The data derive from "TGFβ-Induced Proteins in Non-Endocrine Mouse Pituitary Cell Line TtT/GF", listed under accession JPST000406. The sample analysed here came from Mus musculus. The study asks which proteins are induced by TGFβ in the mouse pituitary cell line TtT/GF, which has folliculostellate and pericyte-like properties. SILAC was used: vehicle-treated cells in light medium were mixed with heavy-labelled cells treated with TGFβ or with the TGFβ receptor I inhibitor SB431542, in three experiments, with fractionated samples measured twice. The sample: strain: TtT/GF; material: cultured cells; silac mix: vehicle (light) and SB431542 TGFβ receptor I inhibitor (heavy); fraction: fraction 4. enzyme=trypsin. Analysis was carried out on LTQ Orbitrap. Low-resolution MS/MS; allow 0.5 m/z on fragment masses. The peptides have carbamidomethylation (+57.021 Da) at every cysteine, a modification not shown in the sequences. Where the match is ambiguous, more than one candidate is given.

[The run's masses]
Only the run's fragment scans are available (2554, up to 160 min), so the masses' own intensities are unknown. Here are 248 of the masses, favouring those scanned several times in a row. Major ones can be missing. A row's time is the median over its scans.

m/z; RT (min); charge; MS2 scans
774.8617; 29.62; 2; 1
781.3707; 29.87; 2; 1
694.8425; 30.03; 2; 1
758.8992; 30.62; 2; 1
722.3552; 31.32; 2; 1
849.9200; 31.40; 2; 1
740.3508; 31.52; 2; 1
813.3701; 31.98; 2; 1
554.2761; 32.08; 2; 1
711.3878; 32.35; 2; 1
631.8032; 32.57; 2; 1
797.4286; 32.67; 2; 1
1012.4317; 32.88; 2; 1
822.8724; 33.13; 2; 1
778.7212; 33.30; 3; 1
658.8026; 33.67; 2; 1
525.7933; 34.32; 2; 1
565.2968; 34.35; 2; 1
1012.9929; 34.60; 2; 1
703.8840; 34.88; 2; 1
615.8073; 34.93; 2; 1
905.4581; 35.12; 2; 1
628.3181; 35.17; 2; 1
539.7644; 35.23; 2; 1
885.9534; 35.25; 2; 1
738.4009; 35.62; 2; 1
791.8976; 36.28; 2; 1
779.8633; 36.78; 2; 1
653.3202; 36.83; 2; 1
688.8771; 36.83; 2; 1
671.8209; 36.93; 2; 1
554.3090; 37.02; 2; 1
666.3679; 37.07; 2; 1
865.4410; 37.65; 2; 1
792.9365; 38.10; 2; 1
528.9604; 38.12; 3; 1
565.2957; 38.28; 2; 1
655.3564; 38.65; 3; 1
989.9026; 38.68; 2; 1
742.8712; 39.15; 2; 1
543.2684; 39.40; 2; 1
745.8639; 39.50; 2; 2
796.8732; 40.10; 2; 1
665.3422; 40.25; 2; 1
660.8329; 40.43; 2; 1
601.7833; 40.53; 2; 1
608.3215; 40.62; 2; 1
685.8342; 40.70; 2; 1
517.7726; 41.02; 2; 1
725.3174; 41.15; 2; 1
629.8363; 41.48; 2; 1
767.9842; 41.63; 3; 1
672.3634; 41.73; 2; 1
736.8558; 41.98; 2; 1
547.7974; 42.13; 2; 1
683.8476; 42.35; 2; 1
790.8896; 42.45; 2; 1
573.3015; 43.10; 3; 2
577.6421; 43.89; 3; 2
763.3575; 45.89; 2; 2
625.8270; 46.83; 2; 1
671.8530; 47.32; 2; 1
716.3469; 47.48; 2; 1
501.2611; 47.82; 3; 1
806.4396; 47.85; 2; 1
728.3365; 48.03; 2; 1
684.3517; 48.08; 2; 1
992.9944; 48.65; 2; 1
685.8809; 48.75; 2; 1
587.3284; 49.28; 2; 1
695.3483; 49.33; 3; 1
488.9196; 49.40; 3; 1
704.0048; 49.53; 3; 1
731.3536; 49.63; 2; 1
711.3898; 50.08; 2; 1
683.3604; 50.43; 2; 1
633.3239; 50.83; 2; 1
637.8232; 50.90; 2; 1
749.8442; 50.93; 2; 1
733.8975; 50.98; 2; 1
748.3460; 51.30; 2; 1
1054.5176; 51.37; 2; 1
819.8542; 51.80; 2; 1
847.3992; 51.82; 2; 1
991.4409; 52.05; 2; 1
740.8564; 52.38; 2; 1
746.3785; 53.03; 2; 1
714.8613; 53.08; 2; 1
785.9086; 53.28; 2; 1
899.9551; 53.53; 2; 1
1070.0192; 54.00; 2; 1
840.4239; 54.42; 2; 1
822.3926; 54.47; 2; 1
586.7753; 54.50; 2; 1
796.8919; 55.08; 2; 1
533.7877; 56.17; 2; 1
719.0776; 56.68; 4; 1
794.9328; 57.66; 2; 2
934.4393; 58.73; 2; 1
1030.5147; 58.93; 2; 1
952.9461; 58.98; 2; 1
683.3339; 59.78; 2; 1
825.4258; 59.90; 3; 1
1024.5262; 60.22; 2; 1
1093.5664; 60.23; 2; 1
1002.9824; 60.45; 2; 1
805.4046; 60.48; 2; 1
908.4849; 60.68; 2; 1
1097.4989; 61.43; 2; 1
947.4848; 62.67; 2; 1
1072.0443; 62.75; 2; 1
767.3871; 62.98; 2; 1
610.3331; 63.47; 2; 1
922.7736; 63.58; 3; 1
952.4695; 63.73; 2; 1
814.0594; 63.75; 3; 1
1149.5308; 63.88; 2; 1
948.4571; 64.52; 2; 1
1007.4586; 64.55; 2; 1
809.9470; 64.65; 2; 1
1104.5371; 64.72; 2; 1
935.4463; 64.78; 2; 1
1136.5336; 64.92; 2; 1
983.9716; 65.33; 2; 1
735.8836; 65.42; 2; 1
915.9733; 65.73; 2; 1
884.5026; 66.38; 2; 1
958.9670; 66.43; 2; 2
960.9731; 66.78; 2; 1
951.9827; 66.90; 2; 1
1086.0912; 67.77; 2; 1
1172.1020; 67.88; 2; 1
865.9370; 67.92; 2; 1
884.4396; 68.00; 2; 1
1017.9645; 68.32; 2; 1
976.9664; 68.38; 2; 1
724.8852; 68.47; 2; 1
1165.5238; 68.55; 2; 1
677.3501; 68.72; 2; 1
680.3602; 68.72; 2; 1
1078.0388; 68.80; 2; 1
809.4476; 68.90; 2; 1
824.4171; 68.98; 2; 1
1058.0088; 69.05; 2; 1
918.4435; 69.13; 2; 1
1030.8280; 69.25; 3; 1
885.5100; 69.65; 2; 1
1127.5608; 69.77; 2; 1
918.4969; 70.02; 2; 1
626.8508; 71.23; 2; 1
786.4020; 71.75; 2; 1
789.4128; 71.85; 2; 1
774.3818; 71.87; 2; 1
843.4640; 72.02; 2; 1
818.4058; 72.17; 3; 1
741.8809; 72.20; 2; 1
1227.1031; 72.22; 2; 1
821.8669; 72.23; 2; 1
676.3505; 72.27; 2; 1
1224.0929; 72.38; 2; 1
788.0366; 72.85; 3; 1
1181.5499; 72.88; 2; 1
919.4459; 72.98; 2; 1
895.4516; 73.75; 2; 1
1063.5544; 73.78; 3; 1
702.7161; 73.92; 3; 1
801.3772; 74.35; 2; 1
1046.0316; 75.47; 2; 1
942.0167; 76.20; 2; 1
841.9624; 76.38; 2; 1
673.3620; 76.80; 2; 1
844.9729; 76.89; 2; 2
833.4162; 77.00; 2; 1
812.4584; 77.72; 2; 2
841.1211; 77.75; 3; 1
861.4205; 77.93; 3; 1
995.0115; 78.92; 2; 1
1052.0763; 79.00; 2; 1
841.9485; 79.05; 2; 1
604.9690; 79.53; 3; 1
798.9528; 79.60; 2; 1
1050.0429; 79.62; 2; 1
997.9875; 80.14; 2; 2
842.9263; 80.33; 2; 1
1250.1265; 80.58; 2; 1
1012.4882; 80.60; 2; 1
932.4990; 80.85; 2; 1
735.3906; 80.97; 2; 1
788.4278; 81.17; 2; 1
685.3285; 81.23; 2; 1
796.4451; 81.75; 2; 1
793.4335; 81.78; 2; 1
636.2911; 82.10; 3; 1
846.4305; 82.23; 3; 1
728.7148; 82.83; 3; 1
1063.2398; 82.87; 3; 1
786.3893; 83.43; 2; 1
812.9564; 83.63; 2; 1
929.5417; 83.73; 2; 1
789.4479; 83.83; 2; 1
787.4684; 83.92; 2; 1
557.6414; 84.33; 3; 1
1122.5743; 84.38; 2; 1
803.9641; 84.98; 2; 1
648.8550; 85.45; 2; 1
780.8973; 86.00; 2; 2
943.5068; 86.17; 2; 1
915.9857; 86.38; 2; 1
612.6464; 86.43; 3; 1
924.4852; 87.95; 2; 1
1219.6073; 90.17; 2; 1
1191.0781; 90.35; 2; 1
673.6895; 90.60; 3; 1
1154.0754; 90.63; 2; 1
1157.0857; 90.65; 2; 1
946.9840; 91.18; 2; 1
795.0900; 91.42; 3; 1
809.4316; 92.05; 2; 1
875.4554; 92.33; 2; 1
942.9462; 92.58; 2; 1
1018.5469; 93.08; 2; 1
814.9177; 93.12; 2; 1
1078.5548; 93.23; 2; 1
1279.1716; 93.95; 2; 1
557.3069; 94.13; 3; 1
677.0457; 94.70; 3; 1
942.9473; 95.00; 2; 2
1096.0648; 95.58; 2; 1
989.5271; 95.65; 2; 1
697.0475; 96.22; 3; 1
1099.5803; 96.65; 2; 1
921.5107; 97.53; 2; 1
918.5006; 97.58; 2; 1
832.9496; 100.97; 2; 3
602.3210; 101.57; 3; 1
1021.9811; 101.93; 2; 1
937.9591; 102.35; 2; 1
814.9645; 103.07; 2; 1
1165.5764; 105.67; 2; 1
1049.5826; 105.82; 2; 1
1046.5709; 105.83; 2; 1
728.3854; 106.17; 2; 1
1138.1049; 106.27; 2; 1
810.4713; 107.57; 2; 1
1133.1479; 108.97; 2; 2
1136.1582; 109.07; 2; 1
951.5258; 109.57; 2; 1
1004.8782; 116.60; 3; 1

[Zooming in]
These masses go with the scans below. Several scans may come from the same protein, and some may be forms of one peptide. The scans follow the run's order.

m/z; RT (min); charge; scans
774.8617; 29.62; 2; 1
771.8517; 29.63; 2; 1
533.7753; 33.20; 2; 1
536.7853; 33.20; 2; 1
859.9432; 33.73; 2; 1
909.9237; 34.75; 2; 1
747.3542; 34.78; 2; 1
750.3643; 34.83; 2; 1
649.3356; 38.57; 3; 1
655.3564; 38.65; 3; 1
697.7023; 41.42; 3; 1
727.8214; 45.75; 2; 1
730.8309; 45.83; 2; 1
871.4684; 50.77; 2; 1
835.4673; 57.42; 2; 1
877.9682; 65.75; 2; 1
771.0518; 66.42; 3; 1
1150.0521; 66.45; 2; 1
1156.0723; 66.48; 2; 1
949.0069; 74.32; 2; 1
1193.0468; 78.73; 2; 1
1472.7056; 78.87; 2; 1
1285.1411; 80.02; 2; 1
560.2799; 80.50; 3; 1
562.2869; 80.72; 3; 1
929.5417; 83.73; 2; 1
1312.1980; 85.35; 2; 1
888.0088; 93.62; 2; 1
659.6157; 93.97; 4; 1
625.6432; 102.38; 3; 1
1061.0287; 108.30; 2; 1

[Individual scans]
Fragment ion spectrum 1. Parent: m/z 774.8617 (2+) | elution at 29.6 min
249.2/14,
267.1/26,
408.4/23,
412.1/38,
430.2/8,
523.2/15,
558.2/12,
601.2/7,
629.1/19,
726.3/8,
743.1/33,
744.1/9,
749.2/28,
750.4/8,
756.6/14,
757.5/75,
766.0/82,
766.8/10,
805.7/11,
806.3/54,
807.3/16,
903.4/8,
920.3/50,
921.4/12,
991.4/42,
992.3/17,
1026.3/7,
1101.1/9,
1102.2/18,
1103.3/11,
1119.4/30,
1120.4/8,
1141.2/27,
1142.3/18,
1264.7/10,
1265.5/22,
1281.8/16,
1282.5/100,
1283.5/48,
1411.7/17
Assignment: HEYQANGPEDLNR(+6.02) (confidence 0.99)
From: Destrin (Dstn, Q9R0P5)
Peak labels: y11 1282.5, precursor-18(2+) 766.0, y7 806.3, y8 920.3, y11 iso1 1283.5, y9 991.4, b3-18 412.1, b6 743.1, y10 1119.4, y6 749.2, b10 1141.2, b2 267.1, y3 408.4, y11-17 1265.5, b5 629.1, b10 iso1 1142.3, y9 iso1 992.3, y12 1411.7, y7 iso1 807.3, y4 523.2, b2-18 249.2, b4 558.2, y8 iso1 921.4, b6 iso1 744.1, y8-17 903.4, y10 iso1 1120.4, b3 430.2, b6-17 726.3, a5 601.2, b9 1026.3

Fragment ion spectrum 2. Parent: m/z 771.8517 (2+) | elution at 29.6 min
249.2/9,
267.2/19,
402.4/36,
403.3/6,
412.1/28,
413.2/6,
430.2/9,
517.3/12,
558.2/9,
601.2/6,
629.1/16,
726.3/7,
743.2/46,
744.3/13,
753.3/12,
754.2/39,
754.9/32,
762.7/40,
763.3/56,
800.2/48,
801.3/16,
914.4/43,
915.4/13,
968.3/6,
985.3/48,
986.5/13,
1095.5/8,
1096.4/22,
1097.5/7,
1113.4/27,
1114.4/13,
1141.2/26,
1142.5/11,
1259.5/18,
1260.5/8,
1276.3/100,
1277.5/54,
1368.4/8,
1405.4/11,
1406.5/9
Relative to scan 1, the neutral mass is about 6.02 Da lighter. Shared peaks include that scan's b2, b3, b4, b5 and b10. Moved by the same mass: that scan's y3 to 402.4, y4 to 517.3, y6 to 743.2, y7 to 800.2, y8 to 914.4.
Assignment: HEYQANGPEDLNR (confidence 0.99)
From: Destrin (Dstn, Q9R0P5)
Peak labels: y11 1276.3, y11 iso1 1277.5, y9 985.3, y7 800.2, y6 743.2, y8 914.4, precursor-18(2+) 762.7, y3 402.4, b3-18 412.1, y10 1113.4, b10 1141.2, y10-17 1096.4, b2 267.2, y11-17 1259.5, y7 iso1 801.3, b5 629.1, y6 iso1 744.3, y9 iso1 986.5, y10 iso1 1114.4, y8 iso1 915.4, y4 517.3, y12 1405.4, b4 558.2, b2-18 249.2, y12 iso1 1406.5, b3 430.2, b12 1368.4, y10-18 1095.5, y11-17 iso1 1260.5, y10-17 iso1 1097.5, y3 iso1 403.3, y9-17 968.3, a5 601.2, b3-18 iso1 413.2

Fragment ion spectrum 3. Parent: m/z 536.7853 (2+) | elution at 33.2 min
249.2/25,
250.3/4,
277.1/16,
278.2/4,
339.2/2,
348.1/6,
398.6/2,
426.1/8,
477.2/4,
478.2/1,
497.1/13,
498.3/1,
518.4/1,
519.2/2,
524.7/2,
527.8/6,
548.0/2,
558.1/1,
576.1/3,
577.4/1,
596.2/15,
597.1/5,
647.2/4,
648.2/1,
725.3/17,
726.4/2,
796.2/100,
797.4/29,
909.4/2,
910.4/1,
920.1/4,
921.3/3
Assignment: YLAEVASGEK(+6.02) (confidence 0.99)
From: 14-3-3 protein eta (Ywhah, P68510)
Peak labels: y8 796.2, y8 iso1 797.4, y5(2+) 249.2, y7 725.3, b2 277.1, y6 596.2, y5 497.1, y4 426.1, b3 348.1, precursor-18(2+) 527.8, y6 iso1 597.1, b4 477.2, b6 647.2, b5 576.1, y7 iso1 726.4, y3 339.2, y5 iso1 498.3, b6 iso1 648.2, b4 iso1 478.2

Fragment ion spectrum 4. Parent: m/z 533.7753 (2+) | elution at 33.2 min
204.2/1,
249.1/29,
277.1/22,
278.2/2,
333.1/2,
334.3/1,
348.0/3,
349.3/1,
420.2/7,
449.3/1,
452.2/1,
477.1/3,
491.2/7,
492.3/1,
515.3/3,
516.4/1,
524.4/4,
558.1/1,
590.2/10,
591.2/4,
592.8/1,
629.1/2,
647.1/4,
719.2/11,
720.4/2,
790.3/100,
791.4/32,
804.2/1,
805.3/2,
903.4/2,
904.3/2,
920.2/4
Against scan 3, the neutral mass is about 6.02 Da lighter. Recurring here: scan 3's b2, b3, b4 and b6. Shifted by that mass: scan 3's y3 to 333.1, y4 to 420.2, y5 to 491.2, y6 to 590.2, y7 to 719.2.
Assignment: YLAEVASGEK (confidence 0.99)
From: 14-3-3 protein eta (Ywhah, P68510)
Peak labels: y8 790.3, a2 249.1, b2 277.1, y7 719.2, y6 590.2, y5 491.2, y4 420.2, y6 iso1 591.2, b9 920.2, b6 647.1, b3 348.0, b4 477.1, y3 333.1, y5 iso1 492.3

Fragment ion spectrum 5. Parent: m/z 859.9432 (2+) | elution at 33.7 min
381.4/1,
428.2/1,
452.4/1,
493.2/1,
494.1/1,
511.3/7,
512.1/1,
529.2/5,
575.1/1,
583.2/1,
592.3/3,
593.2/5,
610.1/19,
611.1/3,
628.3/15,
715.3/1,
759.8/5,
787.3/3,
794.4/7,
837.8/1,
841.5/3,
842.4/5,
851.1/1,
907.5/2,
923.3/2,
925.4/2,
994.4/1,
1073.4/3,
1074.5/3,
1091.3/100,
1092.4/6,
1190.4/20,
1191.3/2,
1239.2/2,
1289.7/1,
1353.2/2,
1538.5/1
Assignment: TVTQVVPAEGQENGQR(+6.02) (confidence 0.99)
From: Apoptotic chromatin condensation inducer in the nucleus (Acin1, Q9JIX8)
Peak labels: y10 1091.3, y11 1190.4, b6-18 610.1, b6 628.3, y7 794.4, b5-18 511.3, y14(2+) 759.8, b5 529.2, y5-17 592.3, y10-17 1074.5, y10-18 1073.4, y8 923.3, b9 925.4, y11 iso1 1191.3

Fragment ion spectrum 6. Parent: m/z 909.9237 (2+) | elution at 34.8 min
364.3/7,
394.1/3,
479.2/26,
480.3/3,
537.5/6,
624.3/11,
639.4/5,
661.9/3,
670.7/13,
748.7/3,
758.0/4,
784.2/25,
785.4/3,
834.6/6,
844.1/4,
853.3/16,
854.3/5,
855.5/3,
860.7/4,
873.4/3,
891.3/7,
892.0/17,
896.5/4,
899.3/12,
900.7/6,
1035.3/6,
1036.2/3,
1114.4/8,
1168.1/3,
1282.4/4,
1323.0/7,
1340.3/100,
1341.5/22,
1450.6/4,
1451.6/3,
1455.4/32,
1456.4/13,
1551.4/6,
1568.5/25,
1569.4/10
Assignment: IHIDPESQDCSPATSR(+6.02) (confidence 0.99)
From: PDZ and LIM domain protein 4 (Pdlim4, P70271)
Peak labels: y12 1340.3, y13 1455.4, b4 479.2, y7 784.2, y14 1568.5, y15(2+) 853.3, y12(2+) 670.7, y13 iso1 1456.4, y8 899.3, y6 624.3, y14 iso1 1569.4, y10 1114.4, b3 364.3, b9 1035.3, precursor-18(2+) 900.7, b11 1282.4, b13 1450.6, b13 iso1 1451.6, b4 iso1 480.3, y12-18(2+) 661.9, b9 iso1 1036.2, y7 iso1 785.4

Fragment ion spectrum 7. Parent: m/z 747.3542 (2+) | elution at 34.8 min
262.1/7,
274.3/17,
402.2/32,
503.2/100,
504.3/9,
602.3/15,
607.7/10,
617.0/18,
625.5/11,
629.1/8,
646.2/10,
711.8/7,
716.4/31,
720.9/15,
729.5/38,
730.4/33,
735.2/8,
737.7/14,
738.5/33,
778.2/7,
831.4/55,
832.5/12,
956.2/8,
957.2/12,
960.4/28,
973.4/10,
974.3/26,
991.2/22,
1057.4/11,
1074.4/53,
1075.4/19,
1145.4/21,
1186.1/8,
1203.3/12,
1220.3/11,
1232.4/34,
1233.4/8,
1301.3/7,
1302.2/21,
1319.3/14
Assignment: FNSANEDNVTQVR (confidence 0.99)
From: Catalase (Cat, P24270)
Peak labels: y4 503.2, y7 831.4, y9 1074.4, y11 1232.4, precursor-18(2+) 738.5, y3 402.2, y6 716.4, y8 960.4, b9-17 974.3, b9 991.2, y10 1145.4, y11(2+) 617.0, y2 274.3, y5 602.3, b12 1319.3, y7 iso1 832.5, b11-17 1203.3, y9-17 1057.4, b11 1220.3, y11-18(2+) 607.7, b9-18 973.4, b6-17 646.2, y4 iso1 504.3, y11 iso1 1233.4, b2 262.1, b12-18 1301.3, b7 778.2

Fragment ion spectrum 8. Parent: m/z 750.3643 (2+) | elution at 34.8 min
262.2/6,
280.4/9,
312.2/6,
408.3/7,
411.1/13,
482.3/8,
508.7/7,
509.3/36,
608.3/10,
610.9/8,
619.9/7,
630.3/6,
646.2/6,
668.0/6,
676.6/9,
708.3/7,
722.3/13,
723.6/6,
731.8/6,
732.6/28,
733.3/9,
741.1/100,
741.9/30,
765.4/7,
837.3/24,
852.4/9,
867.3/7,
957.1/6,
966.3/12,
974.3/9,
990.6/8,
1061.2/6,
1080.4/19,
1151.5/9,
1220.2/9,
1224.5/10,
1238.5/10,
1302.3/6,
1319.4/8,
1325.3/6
Compared with scan 7, the neutral mass is about 6.02 Da heavier. Shared peaks include scan 7's b11 and b12. Moved by the same mass: that scan's y2 to 280.4, y3 to 408.3, y4 to 509.3, y5 to 608.3, y6 to 722.3.
Assignment: FNSANEDNVTQVR(+6.02) (confidence 0.99)
From: Catalase (Cat, P24270)
Peak labels: precursor-18(2+) 741.1, y4 509.3, y7 837.3, y9 1080.4, y6 722.3, y8 966.3, y11 1238.5, y5 608.3, b9-17 974.3, y10 1151.5, b11 1220.2, y12(2+) 676.6, y2 280.4, b12 1319.4, y3 408.3, y11(2+) 619.9, b12-17 1302.3, b6-17 646.2

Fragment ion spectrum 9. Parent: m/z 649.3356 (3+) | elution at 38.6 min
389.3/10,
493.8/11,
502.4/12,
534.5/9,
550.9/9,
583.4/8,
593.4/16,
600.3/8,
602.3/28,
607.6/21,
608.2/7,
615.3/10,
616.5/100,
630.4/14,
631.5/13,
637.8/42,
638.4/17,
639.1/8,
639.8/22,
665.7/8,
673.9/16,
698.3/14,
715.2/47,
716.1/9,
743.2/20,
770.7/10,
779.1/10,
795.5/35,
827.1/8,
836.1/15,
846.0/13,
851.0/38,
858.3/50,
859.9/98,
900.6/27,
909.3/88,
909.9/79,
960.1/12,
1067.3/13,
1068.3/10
Assignment: KVENEDMNKDQILLEK (confidence 0.99)
From: Septin-2 (Septin2, P42208)
Peak labels: y10(2+) 616.5, y14(2+) 859.9, y15(2+) 909.3, y7 858.3, b6 715.2, y13(2+) 795.5, b10(2+) 602.3, b15(2+) or y15-18(2+) 900.6, y6 743.2, y11(2+) 673.9, b14(2+) 836.1, b7 846.0, y4 502.4, b8 960.1, y8(2+) 493.8, y3 389.3, b13(2+) 779.1, y5 615.3, b6 iso1 716.1, y9(2+) 550.9, b5 600.3

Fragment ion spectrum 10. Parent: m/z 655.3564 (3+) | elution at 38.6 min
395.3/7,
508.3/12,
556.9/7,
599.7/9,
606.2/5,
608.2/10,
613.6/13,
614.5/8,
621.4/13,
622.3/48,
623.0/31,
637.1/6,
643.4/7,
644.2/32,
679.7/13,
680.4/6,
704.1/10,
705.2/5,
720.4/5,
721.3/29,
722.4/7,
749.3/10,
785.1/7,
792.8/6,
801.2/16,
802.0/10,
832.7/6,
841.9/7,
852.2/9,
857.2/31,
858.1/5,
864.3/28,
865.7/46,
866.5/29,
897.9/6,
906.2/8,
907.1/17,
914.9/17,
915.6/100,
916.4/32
Assignment: K(+6.02)VENEDMNK(+6.02)DQILLEK(+6.02) (confidence 0.99)
From: Septin-2 (Septin2, P42208)
Peak labels: y15(2+) 915.6, y10(2+) 622.3, y14(2+) 865.7, b6 721.3, y7 864.3, y13(2+) 801.2, y5 621.4, y11(2+) 679.7, y4 508.3, y6 749.3, b10(2+) 608.2, b10-17(2+) or b10-18(2+) 599.7, b7 852.2, b6 iso1 722.4, b14(2+) 841.9, y9(2+) 556.9, b5 606.2

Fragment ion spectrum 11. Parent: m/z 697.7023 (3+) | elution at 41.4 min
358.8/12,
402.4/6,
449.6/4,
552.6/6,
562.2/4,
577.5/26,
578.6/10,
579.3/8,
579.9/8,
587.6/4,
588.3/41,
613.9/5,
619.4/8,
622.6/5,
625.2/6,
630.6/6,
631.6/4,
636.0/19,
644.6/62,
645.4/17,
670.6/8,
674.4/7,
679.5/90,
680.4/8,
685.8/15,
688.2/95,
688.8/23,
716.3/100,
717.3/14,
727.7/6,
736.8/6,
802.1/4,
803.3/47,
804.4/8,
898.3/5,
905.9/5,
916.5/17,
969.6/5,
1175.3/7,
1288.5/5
Assignment: AENQR(+6.02)PAEDSALSPGPLAGAK(+6.02) (confidence 0.90)
From: Leucine-rich repeat flightless-interacting protein 1 (Lrrfip1, Q3UZ39)
Peak labels: y8 716.3, b13(2+) 688.2, b13-18(2+) 679.5, b12(2+) 644.6, y9 803.3, b11(2+) 588.3, b12-18(2+) 636.0, y10 916.5, y8 iso1 717.3, y8(2+) 358.8, b11-18(2+) 579.3, y7 619.4, y9 iso1 804.4, b11 1175.3, b14(2+) 736.8, y9(2+) 402.4, b10(2+) 552.6, b14-18(2+) 727.7, y10-18 898.3, b12 1288.5, b18(2+) 905.9, y6 562.2

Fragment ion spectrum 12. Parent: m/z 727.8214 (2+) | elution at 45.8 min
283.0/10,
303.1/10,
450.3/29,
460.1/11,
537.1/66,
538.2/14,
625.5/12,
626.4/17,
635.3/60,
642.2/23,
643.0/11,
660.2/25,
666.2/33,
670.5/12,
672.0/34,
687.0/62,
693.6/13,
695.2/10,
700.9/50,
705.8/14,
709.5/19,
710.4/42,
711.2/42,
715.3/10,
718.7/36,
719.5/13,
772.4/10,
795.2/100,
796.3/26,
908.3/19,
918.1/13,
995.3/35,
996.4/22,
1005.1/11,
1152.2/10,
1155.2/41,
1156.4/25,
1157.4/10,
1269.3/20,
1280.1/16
Assignment: NANCSIEESFQR (confidence 0.99)
From: Hydroxymethylglutaryl-CoA lyase, mitochondrial (Hmgcl, P38060)
Peak labels: y6 795.2, y4 537.1, y10(2+) 635.3, y9 1155.2, precursor-18(2+) 718.7, y8 995.3, y5 666.2, y3 450.3, y6 iso1 796.3, y9 iso1 1156.4, b6 660.2, y8 iso1 996.4, y10 1269.3, y7 908.3, y4 iso1 538.2, b8 918.1, b4 460.1, b3-17 283.0, y2 303.1

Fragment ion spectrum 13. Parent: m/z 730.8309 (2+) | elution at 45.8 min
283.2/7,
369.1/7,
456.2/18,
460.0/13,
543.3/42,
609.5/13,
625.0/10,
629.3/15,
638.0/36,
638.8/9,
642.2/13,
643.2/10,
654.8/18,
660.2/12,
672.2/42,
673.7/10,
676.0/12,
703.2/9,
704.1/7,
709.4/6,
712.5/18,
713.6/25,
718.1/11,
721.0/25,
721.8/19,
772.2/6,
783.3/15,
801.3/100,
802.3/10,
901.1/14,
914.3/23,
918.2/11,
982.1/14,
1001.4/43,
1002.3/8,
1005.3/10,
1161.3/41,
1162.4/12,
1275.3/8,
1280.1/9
Compared with scan 12, this peptide measures about 6.02 Da heavier. Recurring here: that scan's b4, b6 and b8. Shifted by that mass: scan 12's y3 to 456.2, y4 to 543.3, y5 to 672.2, y6 to 801.3, y7 to 914.3.
Assignment: NANCSIEESFQR(+6.02) (confidence 0.99)
From: Hydroxymethylglutaryl-CoA lyase, mitochondrial (Hmgcl, P38060)
Peak labels: y6 801.3, y8 1001.4, y5 672.2, y4 543.3, y9 1161.3, y10(2+) 638.0, y7 914.3, y3 456.2, y6-18 783.3, y10-18(2+) 629.3, b6-18 642.2, b4 460.0, b6 660.2, y9 iso1 1162.4, b8 918.2, b9 1005.3, y11(2+) 673.7, y6 iso1 802.3, y8 iso1 1002.3, y10 1275.3, b3-17 283.2, b7-17 772.2

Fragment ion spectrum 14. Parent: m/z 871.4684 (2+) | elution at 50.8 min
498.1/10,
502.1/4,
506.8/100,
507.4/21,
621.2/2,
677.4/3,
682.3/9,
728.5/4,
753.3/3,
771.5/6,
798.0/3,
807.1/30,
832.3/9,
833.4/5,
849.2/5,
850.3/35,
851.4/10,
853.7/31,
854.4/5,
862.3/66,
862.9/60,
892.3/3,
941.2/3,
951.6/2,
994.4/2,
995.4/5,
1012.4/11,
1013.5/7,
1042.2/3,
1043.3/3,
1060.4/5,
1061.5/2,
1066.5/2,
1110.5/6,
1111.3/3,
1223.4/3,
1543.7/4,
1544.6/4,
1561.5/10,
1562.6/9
Assignment: EASTLIDR(+6.02)PAPQFER(+6.02) (confidence 0.99)
From: Band 4.1-like protein 2 (Epb41l2, O70318)
Peak labels: y8(2+) 506.8, precursor-18(2+) 862.3, y7 850.3, y14(2+) 807.1, y8 1012.4, b14 1561.5, y8-18(2+) or y8-17(2+) 498.1, y7 iso1 851.4, b14 iso1 1562.6, y5 682.3, y7-18 832.3, y8 iso1 1013.5, y13(2+) 771.5, y9-17 1110.5, y7-18 iso1 833.4, b10 1060.4, y8-17 995.4, b14-17 1544.6, b5 502.1, b14-18 1543.7, b8 892.3, y6 753.3, y11(2+) 677.4, y10-17 1223.4, y9-17 iso1 1111.3, b10 iso1 1061.5, y8-18 994.4

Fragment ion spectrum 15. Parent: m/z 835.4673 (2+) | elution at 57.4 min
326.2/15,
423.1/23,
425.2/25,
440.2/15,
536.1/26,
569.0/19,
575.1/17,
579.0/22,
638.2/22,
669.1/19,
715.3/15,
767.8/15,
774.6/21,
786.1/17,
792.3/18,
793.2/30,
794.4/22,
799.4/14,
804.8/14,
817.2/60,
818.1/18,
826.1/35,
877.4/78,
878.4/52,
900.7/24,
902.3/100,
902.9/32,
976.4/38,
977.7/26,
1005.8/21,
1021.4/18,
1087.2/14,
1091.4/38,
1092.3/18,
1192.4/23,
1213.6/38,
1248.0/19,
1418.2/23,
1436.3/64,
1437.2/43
Assignment: VK(+6.02)DTEDVPMILVGNK(+6.02) (confidence 0.99)
From: Ras-related protein Rap-1A (Rap1a, P62835)
Peak labels: y8 877.4, y8 iso1 878.4, y9 976.4, y10 1091.4, precursor-18(2+) 826.1, b7 793.2, y5 536.1, y4 423.1, b5 579.0, y10 iso1 1092.3, b9 1021.4, y14(2+) 786.1

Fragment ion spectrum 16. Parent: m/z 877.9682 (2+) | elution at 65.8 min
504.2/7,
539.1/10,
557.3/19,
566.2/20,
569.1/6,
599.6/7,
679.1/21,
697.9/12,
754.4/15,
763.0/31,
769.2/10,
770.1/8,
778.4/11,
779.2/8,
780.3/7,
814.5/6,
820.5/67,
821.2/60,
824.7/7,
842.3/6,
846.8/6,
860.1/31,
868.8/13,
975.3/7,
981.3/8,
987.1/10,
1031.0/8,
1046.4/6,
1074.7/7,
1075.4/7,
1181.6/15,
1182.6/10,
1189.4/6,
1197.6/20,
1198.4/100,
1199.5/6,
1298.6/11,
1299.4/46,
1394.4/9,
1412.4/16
Assignment: TQILTPNTQDELTFK(+6.02) (confidence 0.85)
From: N-acetylgalactosamine kinase (Galk2, Q68FH4)
Peak labels: y10 1198.4, y11 1299.4, y13(2+) 763.0, b5 557.3, y12 1412.4, y13-18(2+) 754.4, precursor-18(2+) 868.8, y12-18(2+) 697.9, y8 987.1, b5-18 539.1, y10(2+) 599.6, y10 iso1 1199.5

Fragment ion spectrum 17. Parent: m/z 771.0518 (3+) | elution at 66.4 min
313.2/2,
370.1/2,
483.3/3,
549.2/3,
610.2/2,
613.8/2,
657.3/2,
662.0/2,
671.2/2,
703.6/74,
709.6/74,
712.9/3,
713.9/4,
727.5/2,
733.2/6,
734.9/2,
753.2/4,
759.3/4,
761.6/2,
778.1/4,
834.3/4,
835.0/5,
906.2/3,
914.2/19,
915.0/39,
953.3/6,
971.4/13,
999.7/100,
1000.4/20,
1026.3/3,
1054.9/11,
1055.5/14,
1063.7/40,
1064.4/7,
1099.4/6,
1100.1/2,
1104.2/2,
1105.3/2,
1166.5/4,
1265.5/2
Assignment: LAQGICLELSEASSCEEFK(+6.02)K(+6.02) (confidence 0.99)
From: Hematopoietic progenitor cell antigen CD34 (Cd34, Q64314)
Peak labels: y17(2+) 999.7, y18(3+) 709.6, y18(2+) 1063.7, y15(2+) 915.0, y16(2+) 971.4, y18-18(2+) 1054.9, y19(2+) 1099.4, y14(2+) 835.0, y12(2+) 713.9, y8 1026.3, y9(2+) 549.2, b5 483.3, y11(2+) 657.3, b3 313.2

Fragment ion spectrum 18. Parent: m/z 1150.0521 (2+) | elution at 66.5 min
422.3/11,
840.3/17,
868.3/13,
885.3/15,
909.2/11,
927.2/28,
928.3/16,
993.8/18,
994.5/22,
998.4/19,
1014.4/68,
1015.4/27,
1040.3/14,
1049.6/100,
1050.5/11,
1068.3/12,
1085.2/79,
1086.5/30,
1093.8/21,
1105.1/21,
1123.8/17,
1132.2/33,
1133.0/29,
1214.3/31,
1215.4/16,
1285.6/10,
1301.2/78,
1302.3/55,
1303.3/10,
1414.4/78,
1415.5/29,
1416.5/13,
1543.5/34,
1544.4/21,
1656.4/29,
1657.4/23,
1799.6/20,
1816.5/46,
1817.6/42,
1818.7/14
Compared with scan 17, this peptide measures about 12.04 Da lighter. Moved by the same mass, divided by the ion's charge: scan 17's y8 to 1014.4, y17(2+) to 993.8, y19(2+) to 1093.8.
Assignment: LAQGICLELSEASSCEEFKK (confidence 0.99)
From: Hematopoietic progenitor cell antigen CD34 (Cd34, Q64314)
Peak labels: y9 1085.2, y11 1301.2, y12 1414.4, y8 1014.4, y11 iso1 1302.3, y15 1816.5, y15 iso1 1817.6, y13 1543.5, y10 or b11 1214.3, y12 iso1 1415.5, y14 1656.4, y7 927.2, y8 iso1 1015.4, y14 iso1 1657.4, y13 iso1 1544.4, y19(2+) 1093.8, y15-17 1799.6, b9 998.4, y17(2+) 993.8, y6 840.3, y7 iso1 928.3, b8 885.3, b8-17 868.3, b10-17 or y9-17 1068.3, y7-18 or y15(2+) 909.2, y3 422.3, b12 1285.6

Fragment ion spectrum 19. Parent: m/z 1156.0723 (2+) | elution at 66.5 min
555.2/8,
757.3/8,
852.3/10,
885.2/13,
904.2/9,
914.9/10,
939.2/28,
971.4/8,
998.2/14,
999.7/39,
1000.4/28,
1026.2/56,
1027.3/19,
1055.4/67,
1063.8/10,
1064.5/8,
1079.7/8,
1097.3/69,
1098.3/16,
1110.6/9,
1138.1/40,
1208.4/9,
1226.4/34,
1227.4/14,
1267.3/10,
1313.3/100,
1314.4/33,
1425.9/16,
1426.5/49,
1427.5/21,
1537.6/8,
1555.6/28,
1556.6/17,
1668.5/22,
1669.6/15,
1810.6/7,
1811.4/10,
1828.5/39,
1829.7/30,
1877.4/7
The same neutral mass as scan 17, at another charge and at about the same time. Recurring here: scan 17's y8, y15(2+), y16(2+), y17(2+) and y18(2+).
Assignment: LAQGICLELSEASSCEEFK(+6.02)K(+6.02) (confidence 0.99)
From: Hematopoietic progenitor cell antigen CD34 (Cd34, Q64314)
Peak labels: y11 1313.3, y9 1097.3, y8 1026.2, y12 1426.5, y17(2+) 999.7, y15 1828.5, y10 1226.4, y11 iso1 1314.4, y15 iso1 1829.7, y7 939.2, y13 1555.6, y14 1668.5, y12 iso1 1427.5, y8 iso1 1027.3, y13 iso1 1556.6, y9 iso1 1098.3, y14 iso1 1669.6, y10 iso1 1227.4, b9 998.2, b8 885.2, y18(2+) 1063.8, y15(2+) 914.9, b12-18 1267.3, y6 852.3, y10-18 1208.4, y16(2+) 971.4, y13-18 1537.6, b17 1877.4, y15-18 1810.6

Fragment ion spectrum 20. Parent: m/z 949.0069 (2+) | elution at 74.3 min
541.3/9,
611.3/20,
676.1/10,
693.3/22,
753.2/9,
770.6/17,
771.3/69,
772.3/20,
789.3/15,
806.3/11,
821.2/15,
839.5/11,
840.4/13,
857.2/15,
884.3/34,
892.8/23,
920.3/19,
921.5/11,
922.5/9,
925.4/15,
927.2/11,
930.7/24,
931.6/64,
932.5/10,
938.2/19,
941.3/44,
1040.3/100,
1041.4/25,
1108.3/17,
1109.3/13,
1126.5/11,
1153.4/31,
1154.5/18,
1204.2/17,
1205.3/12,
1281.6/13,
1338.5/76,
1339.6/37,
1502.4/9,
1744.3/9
Assignment: LTASSVGQIVGLCSEEIK(+6.02) (confidence 0.99)
From: Coiled-coil domain-containing protein 93 (Ccdc93, Q7TQK5)
Peak labels: y9 1040.3, y12 1338.5, y6 771.3, y8 941.3, y12 iso1 1339.6, y7 884.3, y10 1153.4, y9 iso1 1041.4, y17(2+) 892.8, y6 iso1 772.3, y5 611.3, b10-18 938.2, y10 iso1 1154.5, b9 857.2, y11 1281.6, b9-17 840.4, b12 1126.5, y15(2+) 806.3, b6-18 541.3, b15 1502.4, y6-18 753.2

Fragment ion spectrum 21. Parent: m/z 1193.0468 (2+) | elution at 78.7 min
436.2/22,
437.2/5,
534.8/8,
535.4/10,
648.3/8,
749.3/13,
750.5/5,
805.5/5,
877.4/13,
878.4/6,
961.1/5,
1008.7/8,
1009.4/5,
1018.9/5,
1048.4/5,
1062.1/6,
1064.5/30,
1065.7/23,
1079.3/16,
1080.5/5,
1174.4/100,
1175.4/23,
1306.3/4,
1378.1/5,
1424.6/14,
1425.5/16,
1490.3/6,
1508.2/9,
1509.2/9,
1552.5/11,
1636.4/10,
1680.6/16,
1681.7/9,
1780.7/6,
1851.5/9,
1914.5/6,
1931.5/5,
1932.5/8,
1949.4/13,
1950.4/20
Assignment: MMSQQVQQSEEAMQTLVSSSR (confidence 0.99)
From: Vesicle transport protein SEC20 (Bnip1, Q6QD59)
Peak labels: y4 436.2, y10 1079.3, y15 1680.6, y13 1424.6, y8 877.4, y7 749.3, y14 1552.5, b14 1636.4, y15 iso1 1681.7, b13 1508.2, b13 iso1 1509.2, b17-17 1932.5, y6 648.3, y19(2+) 1062.1, b13-18 1490.3, y8 iso1 878.4, y4 iso1 437.2, b8 961.1, b17-18 1931.5, y10 iso1 1080.5, b9 1048.4, b11 1306.3

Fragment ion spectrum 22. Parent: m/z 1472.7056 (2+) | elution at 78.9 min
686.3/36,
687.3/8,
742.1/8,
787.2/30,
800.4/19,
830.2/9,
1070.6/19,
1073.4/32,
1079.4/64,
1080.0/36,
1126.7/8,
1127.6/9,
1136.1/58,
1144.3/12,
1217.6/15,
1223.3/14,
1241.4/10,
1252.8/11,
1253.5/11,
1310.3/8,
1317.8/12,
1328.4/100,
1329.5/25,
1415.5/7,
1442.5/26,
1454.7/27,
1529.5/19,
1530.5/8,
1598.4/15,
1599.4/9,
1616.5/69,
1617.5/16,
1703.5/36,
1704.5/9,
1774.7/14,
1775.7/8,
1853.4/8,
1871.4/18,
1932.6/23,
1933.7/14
Assignment: YFEAYLPQGTASSSNPSACLNPTVLEK (confidence 0.99)
From: 5-hydroxymethyl-dUMP N-hydrolase (Dnph1, Q80VJ3)
Peak labels: y12 or b12 1328.4, y15 or b15 1616.5, y21(2+) 1079.4, y22(2+) 1136.1, y6 686.3, y16 1703.5, y9 1073.4, b6 787.2, y13 1442.5, y19 1932.6, y14 1529.5, y7 800.4, b18 1871.4, b15-18 1598.4, y23(2+) 1217.6, y17 1774.7, y19 iso1 1933.7, b11-18 1223.3, y10 1144.3, y25(2+) 1317.8, y24(2+) 1252.8, b11 1241.4, y16 iso1 1704.5, y14 iso1 1530.5, b12-18 1310.3, y17 iso1 1775.7, y6 iso1 687.3, b18-18 1853.4, b13 1415.5

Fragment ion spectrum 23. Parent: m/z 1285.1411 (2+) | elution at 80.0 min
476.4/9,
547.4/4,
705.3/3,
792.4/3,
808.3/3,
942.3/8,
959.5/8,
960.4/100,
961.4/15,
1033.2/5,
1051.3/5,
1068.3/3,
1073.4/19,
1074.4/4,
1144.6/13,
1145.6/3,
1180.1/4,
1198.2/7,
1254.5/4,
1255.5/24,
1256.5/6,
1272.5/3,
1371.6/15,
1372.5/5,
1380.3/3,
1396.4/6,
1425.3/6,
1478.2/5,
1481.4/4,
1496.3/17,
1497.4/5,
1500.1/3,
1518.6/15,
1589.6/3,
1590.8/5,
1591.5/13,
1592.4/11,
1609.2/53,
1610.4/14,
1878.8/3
Assignment: TQCTAECEAFVQALPASGTAPLLK(+6.02) (confidence 0.99)
From: Periplakin (Ppl, Q9R269)
Peak labels: y10 960.4, y13-17 1255.5, y11 1073.4, b13 1496.3, y10 iso1 961.4, y15 1518.6, y14 1371.6, y12 1144.6, b14-18 1591.5, b14-18 iso1 1592.4, y10-18 942.3, b10 1198.2, b12 1425.3, y13-17 iso1 1256.5, b9 1051.3, b13 iso1 1497.4, y14 iso1 1372.5, b9-18 1033.2, y13-18 1254.5, y11 iso1 1074.4, b10-18 1180.1, y12 iso1 1145.6, y13 1272.5, y16 1589.6, y8 792.4, y18 1878.8, y7 705.3

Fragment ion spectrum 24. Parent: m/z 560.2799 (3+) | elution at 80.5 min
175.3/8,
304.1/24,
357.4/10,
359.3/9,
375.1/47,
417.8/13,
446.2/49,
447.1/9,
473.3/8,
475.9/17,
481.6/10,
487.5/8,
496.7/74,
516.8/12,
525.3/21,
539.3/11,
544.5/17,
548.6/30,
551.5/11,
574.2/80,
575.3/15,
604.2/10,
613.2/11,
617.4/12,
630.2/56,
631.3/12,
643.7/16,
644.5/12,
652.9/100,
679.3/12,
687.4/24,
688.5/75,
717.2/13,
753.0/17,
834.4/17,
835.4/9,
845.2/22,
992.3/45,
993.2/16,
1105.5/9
Assignment: QMEQISQFLQAAER (confidence 0.99)
From: Transgelin-2 (Tagln2, Q9WVA4)
Peak labels: b11(2+) 652.9, y5 574.2, b12(2+) 688.5, b8(2+) 496.7, b5 630.2, y4 446.2, y3 375.1, b8 992.3, y6 687.4, y2 304.1, y9(2+) 525.3, b13(2+) 753.0, y7 834.4, b11-18(2+) 643.7, b8 iso1 993.2, y5 iso1 575.3, y7(2+) 417.8, b6 717.2, b5 iso1 631.3, b10(2+) 617.4, b12-18(2+) 679.3, b5-17 613.2, y8(2+) 481.6, b6(2+) 359.3, b9 1105.5, y4 iso1 447.1, y7 iso1 835.4

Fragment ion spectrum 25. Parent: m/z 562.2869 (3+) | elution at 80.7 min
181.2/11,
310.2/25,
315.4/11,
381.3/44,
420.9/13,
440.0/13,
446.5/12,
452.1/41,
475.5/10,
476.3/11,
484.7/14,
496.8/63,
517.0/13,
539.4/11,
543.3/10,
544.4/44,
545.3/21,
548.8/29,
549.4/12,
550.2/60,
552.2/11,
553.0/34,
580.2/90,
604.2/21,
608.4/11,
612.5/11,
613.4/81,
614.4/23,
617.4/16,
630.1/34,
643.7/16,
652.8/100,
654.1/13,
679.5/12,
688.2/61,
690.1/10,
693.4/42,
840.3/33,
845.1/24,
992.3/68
Compared with scan 24, the neutral mass is about 6.02 Da heavier. The peaks in common include scan 24's b5, b8, b8(2+), b10(2+), b11(2+) and b12(2+). Shifted by that mass: that scan's y2 to 310.2, y3 to 381.3, y4 to 452.1, y5 to 580.2, y6 to 693.4.
Assignment: QMEQISQFLQAAER(+6.02) (confidence 0.99)
From: Transgelin-2 (Tagln2, Q9WVA4)
Peak labels: b11(2+) 652.8, y5 580.2, b8 992.3, b8(2+) 496.8, b12(2+) 688.2, y3 381.3, b9-18(2+) 544.4, y6 693.4, y4 452.1, b5 630.1, b9(2+) 553.0, y7 840.3, y2 310.2, b7 845.1, b10(2+) 617.4, b11-18(2+) 643.7, y8(2+) 484.7, b4 517.0, y7(2+) 420.9, y1 181.2, b10-18(2+) 608.4

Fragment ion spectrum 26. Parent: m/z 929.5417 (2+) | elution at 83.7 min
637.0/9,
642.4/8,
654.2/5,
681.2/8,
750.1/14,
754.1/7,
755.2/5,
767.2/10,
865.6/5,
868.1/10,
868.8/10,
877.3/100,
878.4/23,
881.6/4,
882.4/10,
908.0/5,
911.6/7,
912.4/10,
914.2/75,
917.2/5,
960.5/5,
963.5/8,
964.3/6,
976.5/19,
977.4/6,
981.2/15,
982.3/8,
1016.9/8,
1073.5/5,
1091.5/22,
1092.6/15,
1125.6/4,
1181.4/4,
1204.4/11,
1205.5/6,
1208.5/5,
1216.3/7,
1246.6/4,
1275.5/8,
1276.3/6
Assignment: QLLVEAIDVPVGTATLGR(+6.02) (confidence 0.90)
From: Integrin beta-4 (Itgb4, A2A863)
Peak labels: y9 877.3, y9 iso1 878.4, y11 1091.5, y10 976.5, b9 981.2, y11 iso1 1092.6, b7-17 750.1, y12 1204.4, b7 767.2, b8 882.4, y7 681.2, b9-18 963.5, y13 1275.5, b9 iso1 982.3, y10 iso1 977.4, y12 iso1 1205.5, y13 iso1 1276.3, b6 654.2, y11-18 1073.5

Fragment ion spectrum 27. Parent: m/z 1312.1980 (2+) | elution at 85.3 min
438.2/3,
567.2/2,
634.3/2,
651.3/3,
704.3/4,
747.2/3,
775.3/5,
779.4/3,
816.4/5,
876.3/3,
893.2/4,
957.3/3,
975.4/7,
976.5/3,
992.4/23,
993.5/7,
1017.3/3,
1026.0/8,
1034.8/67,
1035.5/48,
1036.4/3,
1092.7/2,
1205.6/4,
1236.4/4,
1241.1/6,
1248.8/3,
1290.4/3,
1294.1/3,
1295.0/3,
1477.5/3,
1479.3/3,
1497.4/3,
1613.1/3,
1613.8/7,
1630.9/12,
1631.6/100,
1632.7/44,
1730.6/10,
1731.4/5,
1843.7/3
Assignment: NVLLDPQLVPGGGASEMAVAHALTEK(+6.02) (confidence 0.90)
From: T-complex protein 1 subunit gamma (Cct3, P80318)
Peak labels: y17 1631.6, y21(2+) 1034.8, y17 iso1 1632.7, b9 992.4, y18 1730.6, y21-18(2+) 1026.0, b9-17 975.4, b9 iso1 993.5, y17(2+) 816.4, y7 775.3, y6 704.3, b8 893.2, y19 1843.7, b9-17 iso1 976.5, b8-17 876.3, y15 1477.5, y5 567.2, y22(2+) 1092.7, b6-18 634.3

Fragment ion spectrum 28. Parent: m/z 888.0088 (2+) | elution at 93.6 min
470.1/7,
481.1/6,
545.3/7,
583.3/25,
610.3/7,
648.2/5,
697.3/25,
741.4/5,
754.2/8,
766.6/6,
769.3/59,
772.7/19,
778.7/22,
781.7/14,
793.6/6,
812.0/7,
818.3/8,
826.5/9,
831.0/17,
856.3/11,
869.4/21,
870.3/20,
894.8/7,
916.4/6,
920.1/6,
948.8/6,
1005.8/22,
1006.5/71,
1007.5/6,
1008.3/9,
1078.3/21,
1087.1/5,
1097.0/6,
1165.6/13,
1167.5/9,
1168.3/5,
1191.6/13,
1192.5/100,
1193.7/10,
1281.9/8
Assignment: VIQEIWPVLSETLNK(+6.02) (confidence 0.99)
From: Transportin-3 (Tnpo3, Q6P2B1)
Peak labels: y10 1192.5, y9 1006.5, b6 769.3, y6 697.3, b5 583.3, y13(2+) 781.7, b10 1165.6, b4 470.1, y5 610.3, y4 481.1, y9 iso1 1007.5, a6 741.4

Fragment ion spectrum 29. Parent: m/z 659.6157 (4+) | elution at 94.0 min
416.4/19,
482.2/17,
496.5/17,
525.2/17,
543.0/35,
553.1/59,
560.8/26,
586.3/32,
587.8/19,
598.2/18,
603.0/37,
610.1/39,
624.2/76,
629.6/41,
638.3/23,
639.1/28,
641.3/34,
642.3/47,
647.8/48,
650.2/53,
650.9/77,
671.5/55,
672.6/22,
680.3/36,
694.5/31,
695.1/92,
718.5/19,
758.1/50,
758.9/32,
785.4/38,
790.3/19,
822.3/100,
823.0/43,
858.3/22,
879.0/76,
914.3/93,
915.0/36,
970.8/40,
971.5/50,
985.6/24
Assignment: SK(+6.02)DDQVTVIGAGVTLHEALAAAESLK(+6.02) (confidence 0.99)
From: Transketolase (Tkt, P40142)
Peak labels: y17(2+) 822.3, b18(2+) 914.3, y7 695.1, y18(2+) or b17(2+) 879.0, y6 624.2, y5 553.1, y15(2+) 758.1, b19(3+) 647.8, b19(2+) 970.8, b18(3+) 610.1, y13(2+) 680.3, y18(3+) or b17(3+) 586.3, b13(2+) 639.1, b11(2+) 560.8, y8-18 790.3, b9(2+) 496.5, b10(2+) 525.2, y4 482.2

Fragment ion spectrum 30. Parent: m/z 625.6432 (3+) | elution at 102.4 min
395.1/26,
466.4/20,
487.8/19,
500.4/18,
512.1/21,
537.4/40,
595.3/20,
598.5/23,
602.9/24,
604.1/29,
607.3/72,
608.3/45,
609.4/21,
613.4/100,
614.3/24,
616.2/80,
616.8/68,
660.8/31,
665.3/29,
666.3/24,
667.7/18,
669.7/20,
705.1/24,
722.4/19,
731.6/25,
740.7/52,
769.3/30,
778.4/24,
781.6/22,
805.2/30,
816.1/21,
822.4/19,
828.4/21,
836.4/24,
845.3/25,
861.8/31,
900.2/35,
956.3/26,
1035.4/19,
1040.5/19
Assignment: NATNVEQAFMTMAAEIK(+6.02) (confidence 0.99)
From: Ras-related protein Rab-1B (Rab1b, Q9D1G1)
Peak labels: b14(2+) 740.7, y5 537.4, y8 900.2, b12-18(2+) 660.8, b16(2+) 861.8, b15(2+) 805.2, y7 769.3, b11(2+) 604.1, y3 395.1, y15(2+) 845.3, b13(2+) 705.1, b8 828.4, b12(2+) 669.7, b11-18(2+) 595.3, y4 466.4

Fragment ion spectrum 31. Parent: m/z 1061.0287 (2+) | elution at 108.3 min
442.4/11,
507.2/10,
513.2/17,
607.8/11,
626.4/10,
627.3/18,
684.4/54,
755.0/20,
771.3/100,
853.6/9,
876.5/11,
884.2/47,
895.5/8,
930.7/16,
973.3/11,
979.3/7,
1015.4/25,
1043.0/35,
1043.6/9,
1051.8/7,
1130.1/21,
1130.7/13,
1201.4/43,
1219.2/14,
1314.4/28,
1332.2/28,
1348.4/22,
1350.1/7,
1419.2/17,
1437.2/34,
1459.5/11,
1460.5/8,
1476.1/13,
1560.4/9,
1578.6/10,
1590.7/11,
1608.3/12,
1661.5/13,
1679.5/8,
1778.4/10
Assignment: AGTLSITEFADMLSGNAGGFR(+6.02) (confidence 0.99)
From: Plectin (Plec, Q9QXS1)
Peak labels: y8 771.3, y7 684.4, y9 884.2, y12 1201.4, y10 1015.4, y13 1348.4, y6 627.3, y5 513.2, b17-18 1661.5, y11 1130.7, y14-18 1459.5, b10-18 973.3, y4 442.4, b16-18 1590.7, y15 1578.6, b17 1679.5, precursor-18(2+) 1051.8

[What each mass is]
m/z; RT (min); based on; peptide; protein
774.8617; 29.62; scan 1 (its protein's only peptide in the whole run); HEYQANGPEDLNR(+6.02); Dstn (rests on one peptide)
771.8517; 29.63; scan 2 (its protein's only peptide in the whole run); HEYQANGPEDLNR; Dstn (rests on one peptide)
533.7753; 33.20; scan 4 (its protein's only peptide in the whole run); YLAEVASGEK; Ywhah (rests on one peptide)
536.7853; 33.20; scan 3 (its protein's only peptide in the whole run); YLAEVASGEK(+6.02); Ywhah (rests on one peptide)
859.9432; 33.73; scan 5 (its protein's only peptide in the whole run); TVTQVVPAEGQENGQR(+6.02); Acin1 (rests on one peptide)
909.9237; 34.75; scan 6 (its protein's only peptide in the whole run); IHIDPESQDCSPATSR(+6.02); Pdlim4 (rests on one peptide)
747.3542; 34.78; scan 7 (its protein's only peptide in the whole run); FNSANEDNVTQVR; Cat (rests on one peptide)
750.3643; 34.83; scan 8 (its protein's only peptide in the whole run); FNSANEDNVTQVR(+6.02); Cat (rests on one peptide)
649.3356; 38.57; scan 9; KVENEDMNKDQILLEK; Septin2
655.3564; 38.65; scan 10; K(+6.02)VENEDMNK(+6.02)DQILLEK(+6.02); Septin2
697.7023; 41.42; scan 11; AENQR(+6.02)PAEDSALSPGPLAGAK(+6.02); Lrrfip1
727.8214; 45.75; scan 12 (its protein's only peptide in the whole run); NANCSIEESFQR; Hmgcl (rests on one peptide)
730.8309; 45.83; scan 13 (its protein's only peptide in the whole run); NANCSIEESFQR(+6.02); Hmgcl (rests on one peptide)
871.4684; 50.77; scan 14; EASTLIDR(+6.02)PAPQFER(+6.02); Epb41l2
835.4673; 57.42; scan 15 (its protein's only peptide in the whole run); VK(+6.02)DTEDVPMILVGNK(+6.02); Rap1a (rests on one peptide)
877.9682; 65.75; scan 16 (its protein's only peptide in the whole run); TQILTPNTQDELTFK(+6.02); Galk2 (rests on one peptide)
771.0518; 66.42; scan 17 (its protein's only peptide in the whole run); LAQGICLELSEASSCEEFK(+6.02)K(+6.02); Cd34 (rests on one peptide)
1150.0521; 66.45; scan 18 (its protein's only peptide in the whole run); LAQGICLELSEASSCEEFKK; Cd34 (rests on one peptide)
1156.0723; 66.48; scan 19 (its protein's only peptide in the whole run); LAQGICLELSEASSCEEFK(+6.02)K(+6.02); Cd34 (rests on one peptide)
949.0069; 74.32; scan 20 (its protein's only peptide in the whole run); LTASSVGQIVGLCSEEIK(+6.02); Ccdc93 (rests on one peptide)
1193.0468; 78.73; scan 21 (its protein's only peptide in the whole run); MMSQQVQQSEEAMQTLVSSSR; Bnip1 (rests on one peptide)
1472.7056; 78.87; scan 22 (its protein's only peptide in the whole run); YFEAYLPQGTASSSNPSACLNPTVLEK; Dnph1 (rests on one peptide)
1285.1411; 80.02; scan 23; TQCTAECEAFVQALPASGTAPLLK(+6.02); Ppl
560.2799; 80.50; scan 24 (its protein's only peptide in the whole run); QMEQISQFLQAAER; Tagln2 (rests on one peptide)
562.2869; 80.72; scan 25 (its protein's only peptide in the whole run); QMEQISQFLQAAER(+6.02); Tagln2 (rests on one peptide)
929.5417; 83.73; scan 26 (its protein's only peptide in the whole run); QLLVEAIDVPVGTATLGR(+6.02); Itgb4 (rests on one peptide)
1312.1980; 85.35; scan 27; NVLLDPQLVPGGGASEMAVAHALTEK(+6.02); Cct3
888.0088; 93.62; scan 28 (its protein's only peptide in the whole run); VIQEIWPVLSETLNK(+6.02); Tnpo3 (rests on one peptide)
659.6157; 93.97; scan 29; SK(+6.02)DDQVTVIGAGVTLHEALAAAESLK(+6.02); Tkt
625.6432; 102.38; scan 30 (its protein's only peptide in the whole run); NATNVEQAFMTMAAEIK(+6.02); Rab1b (rests on one peptide)
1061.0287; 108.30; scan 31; AGTLSITEFADMLSGNAGGFR(+6.02); Plec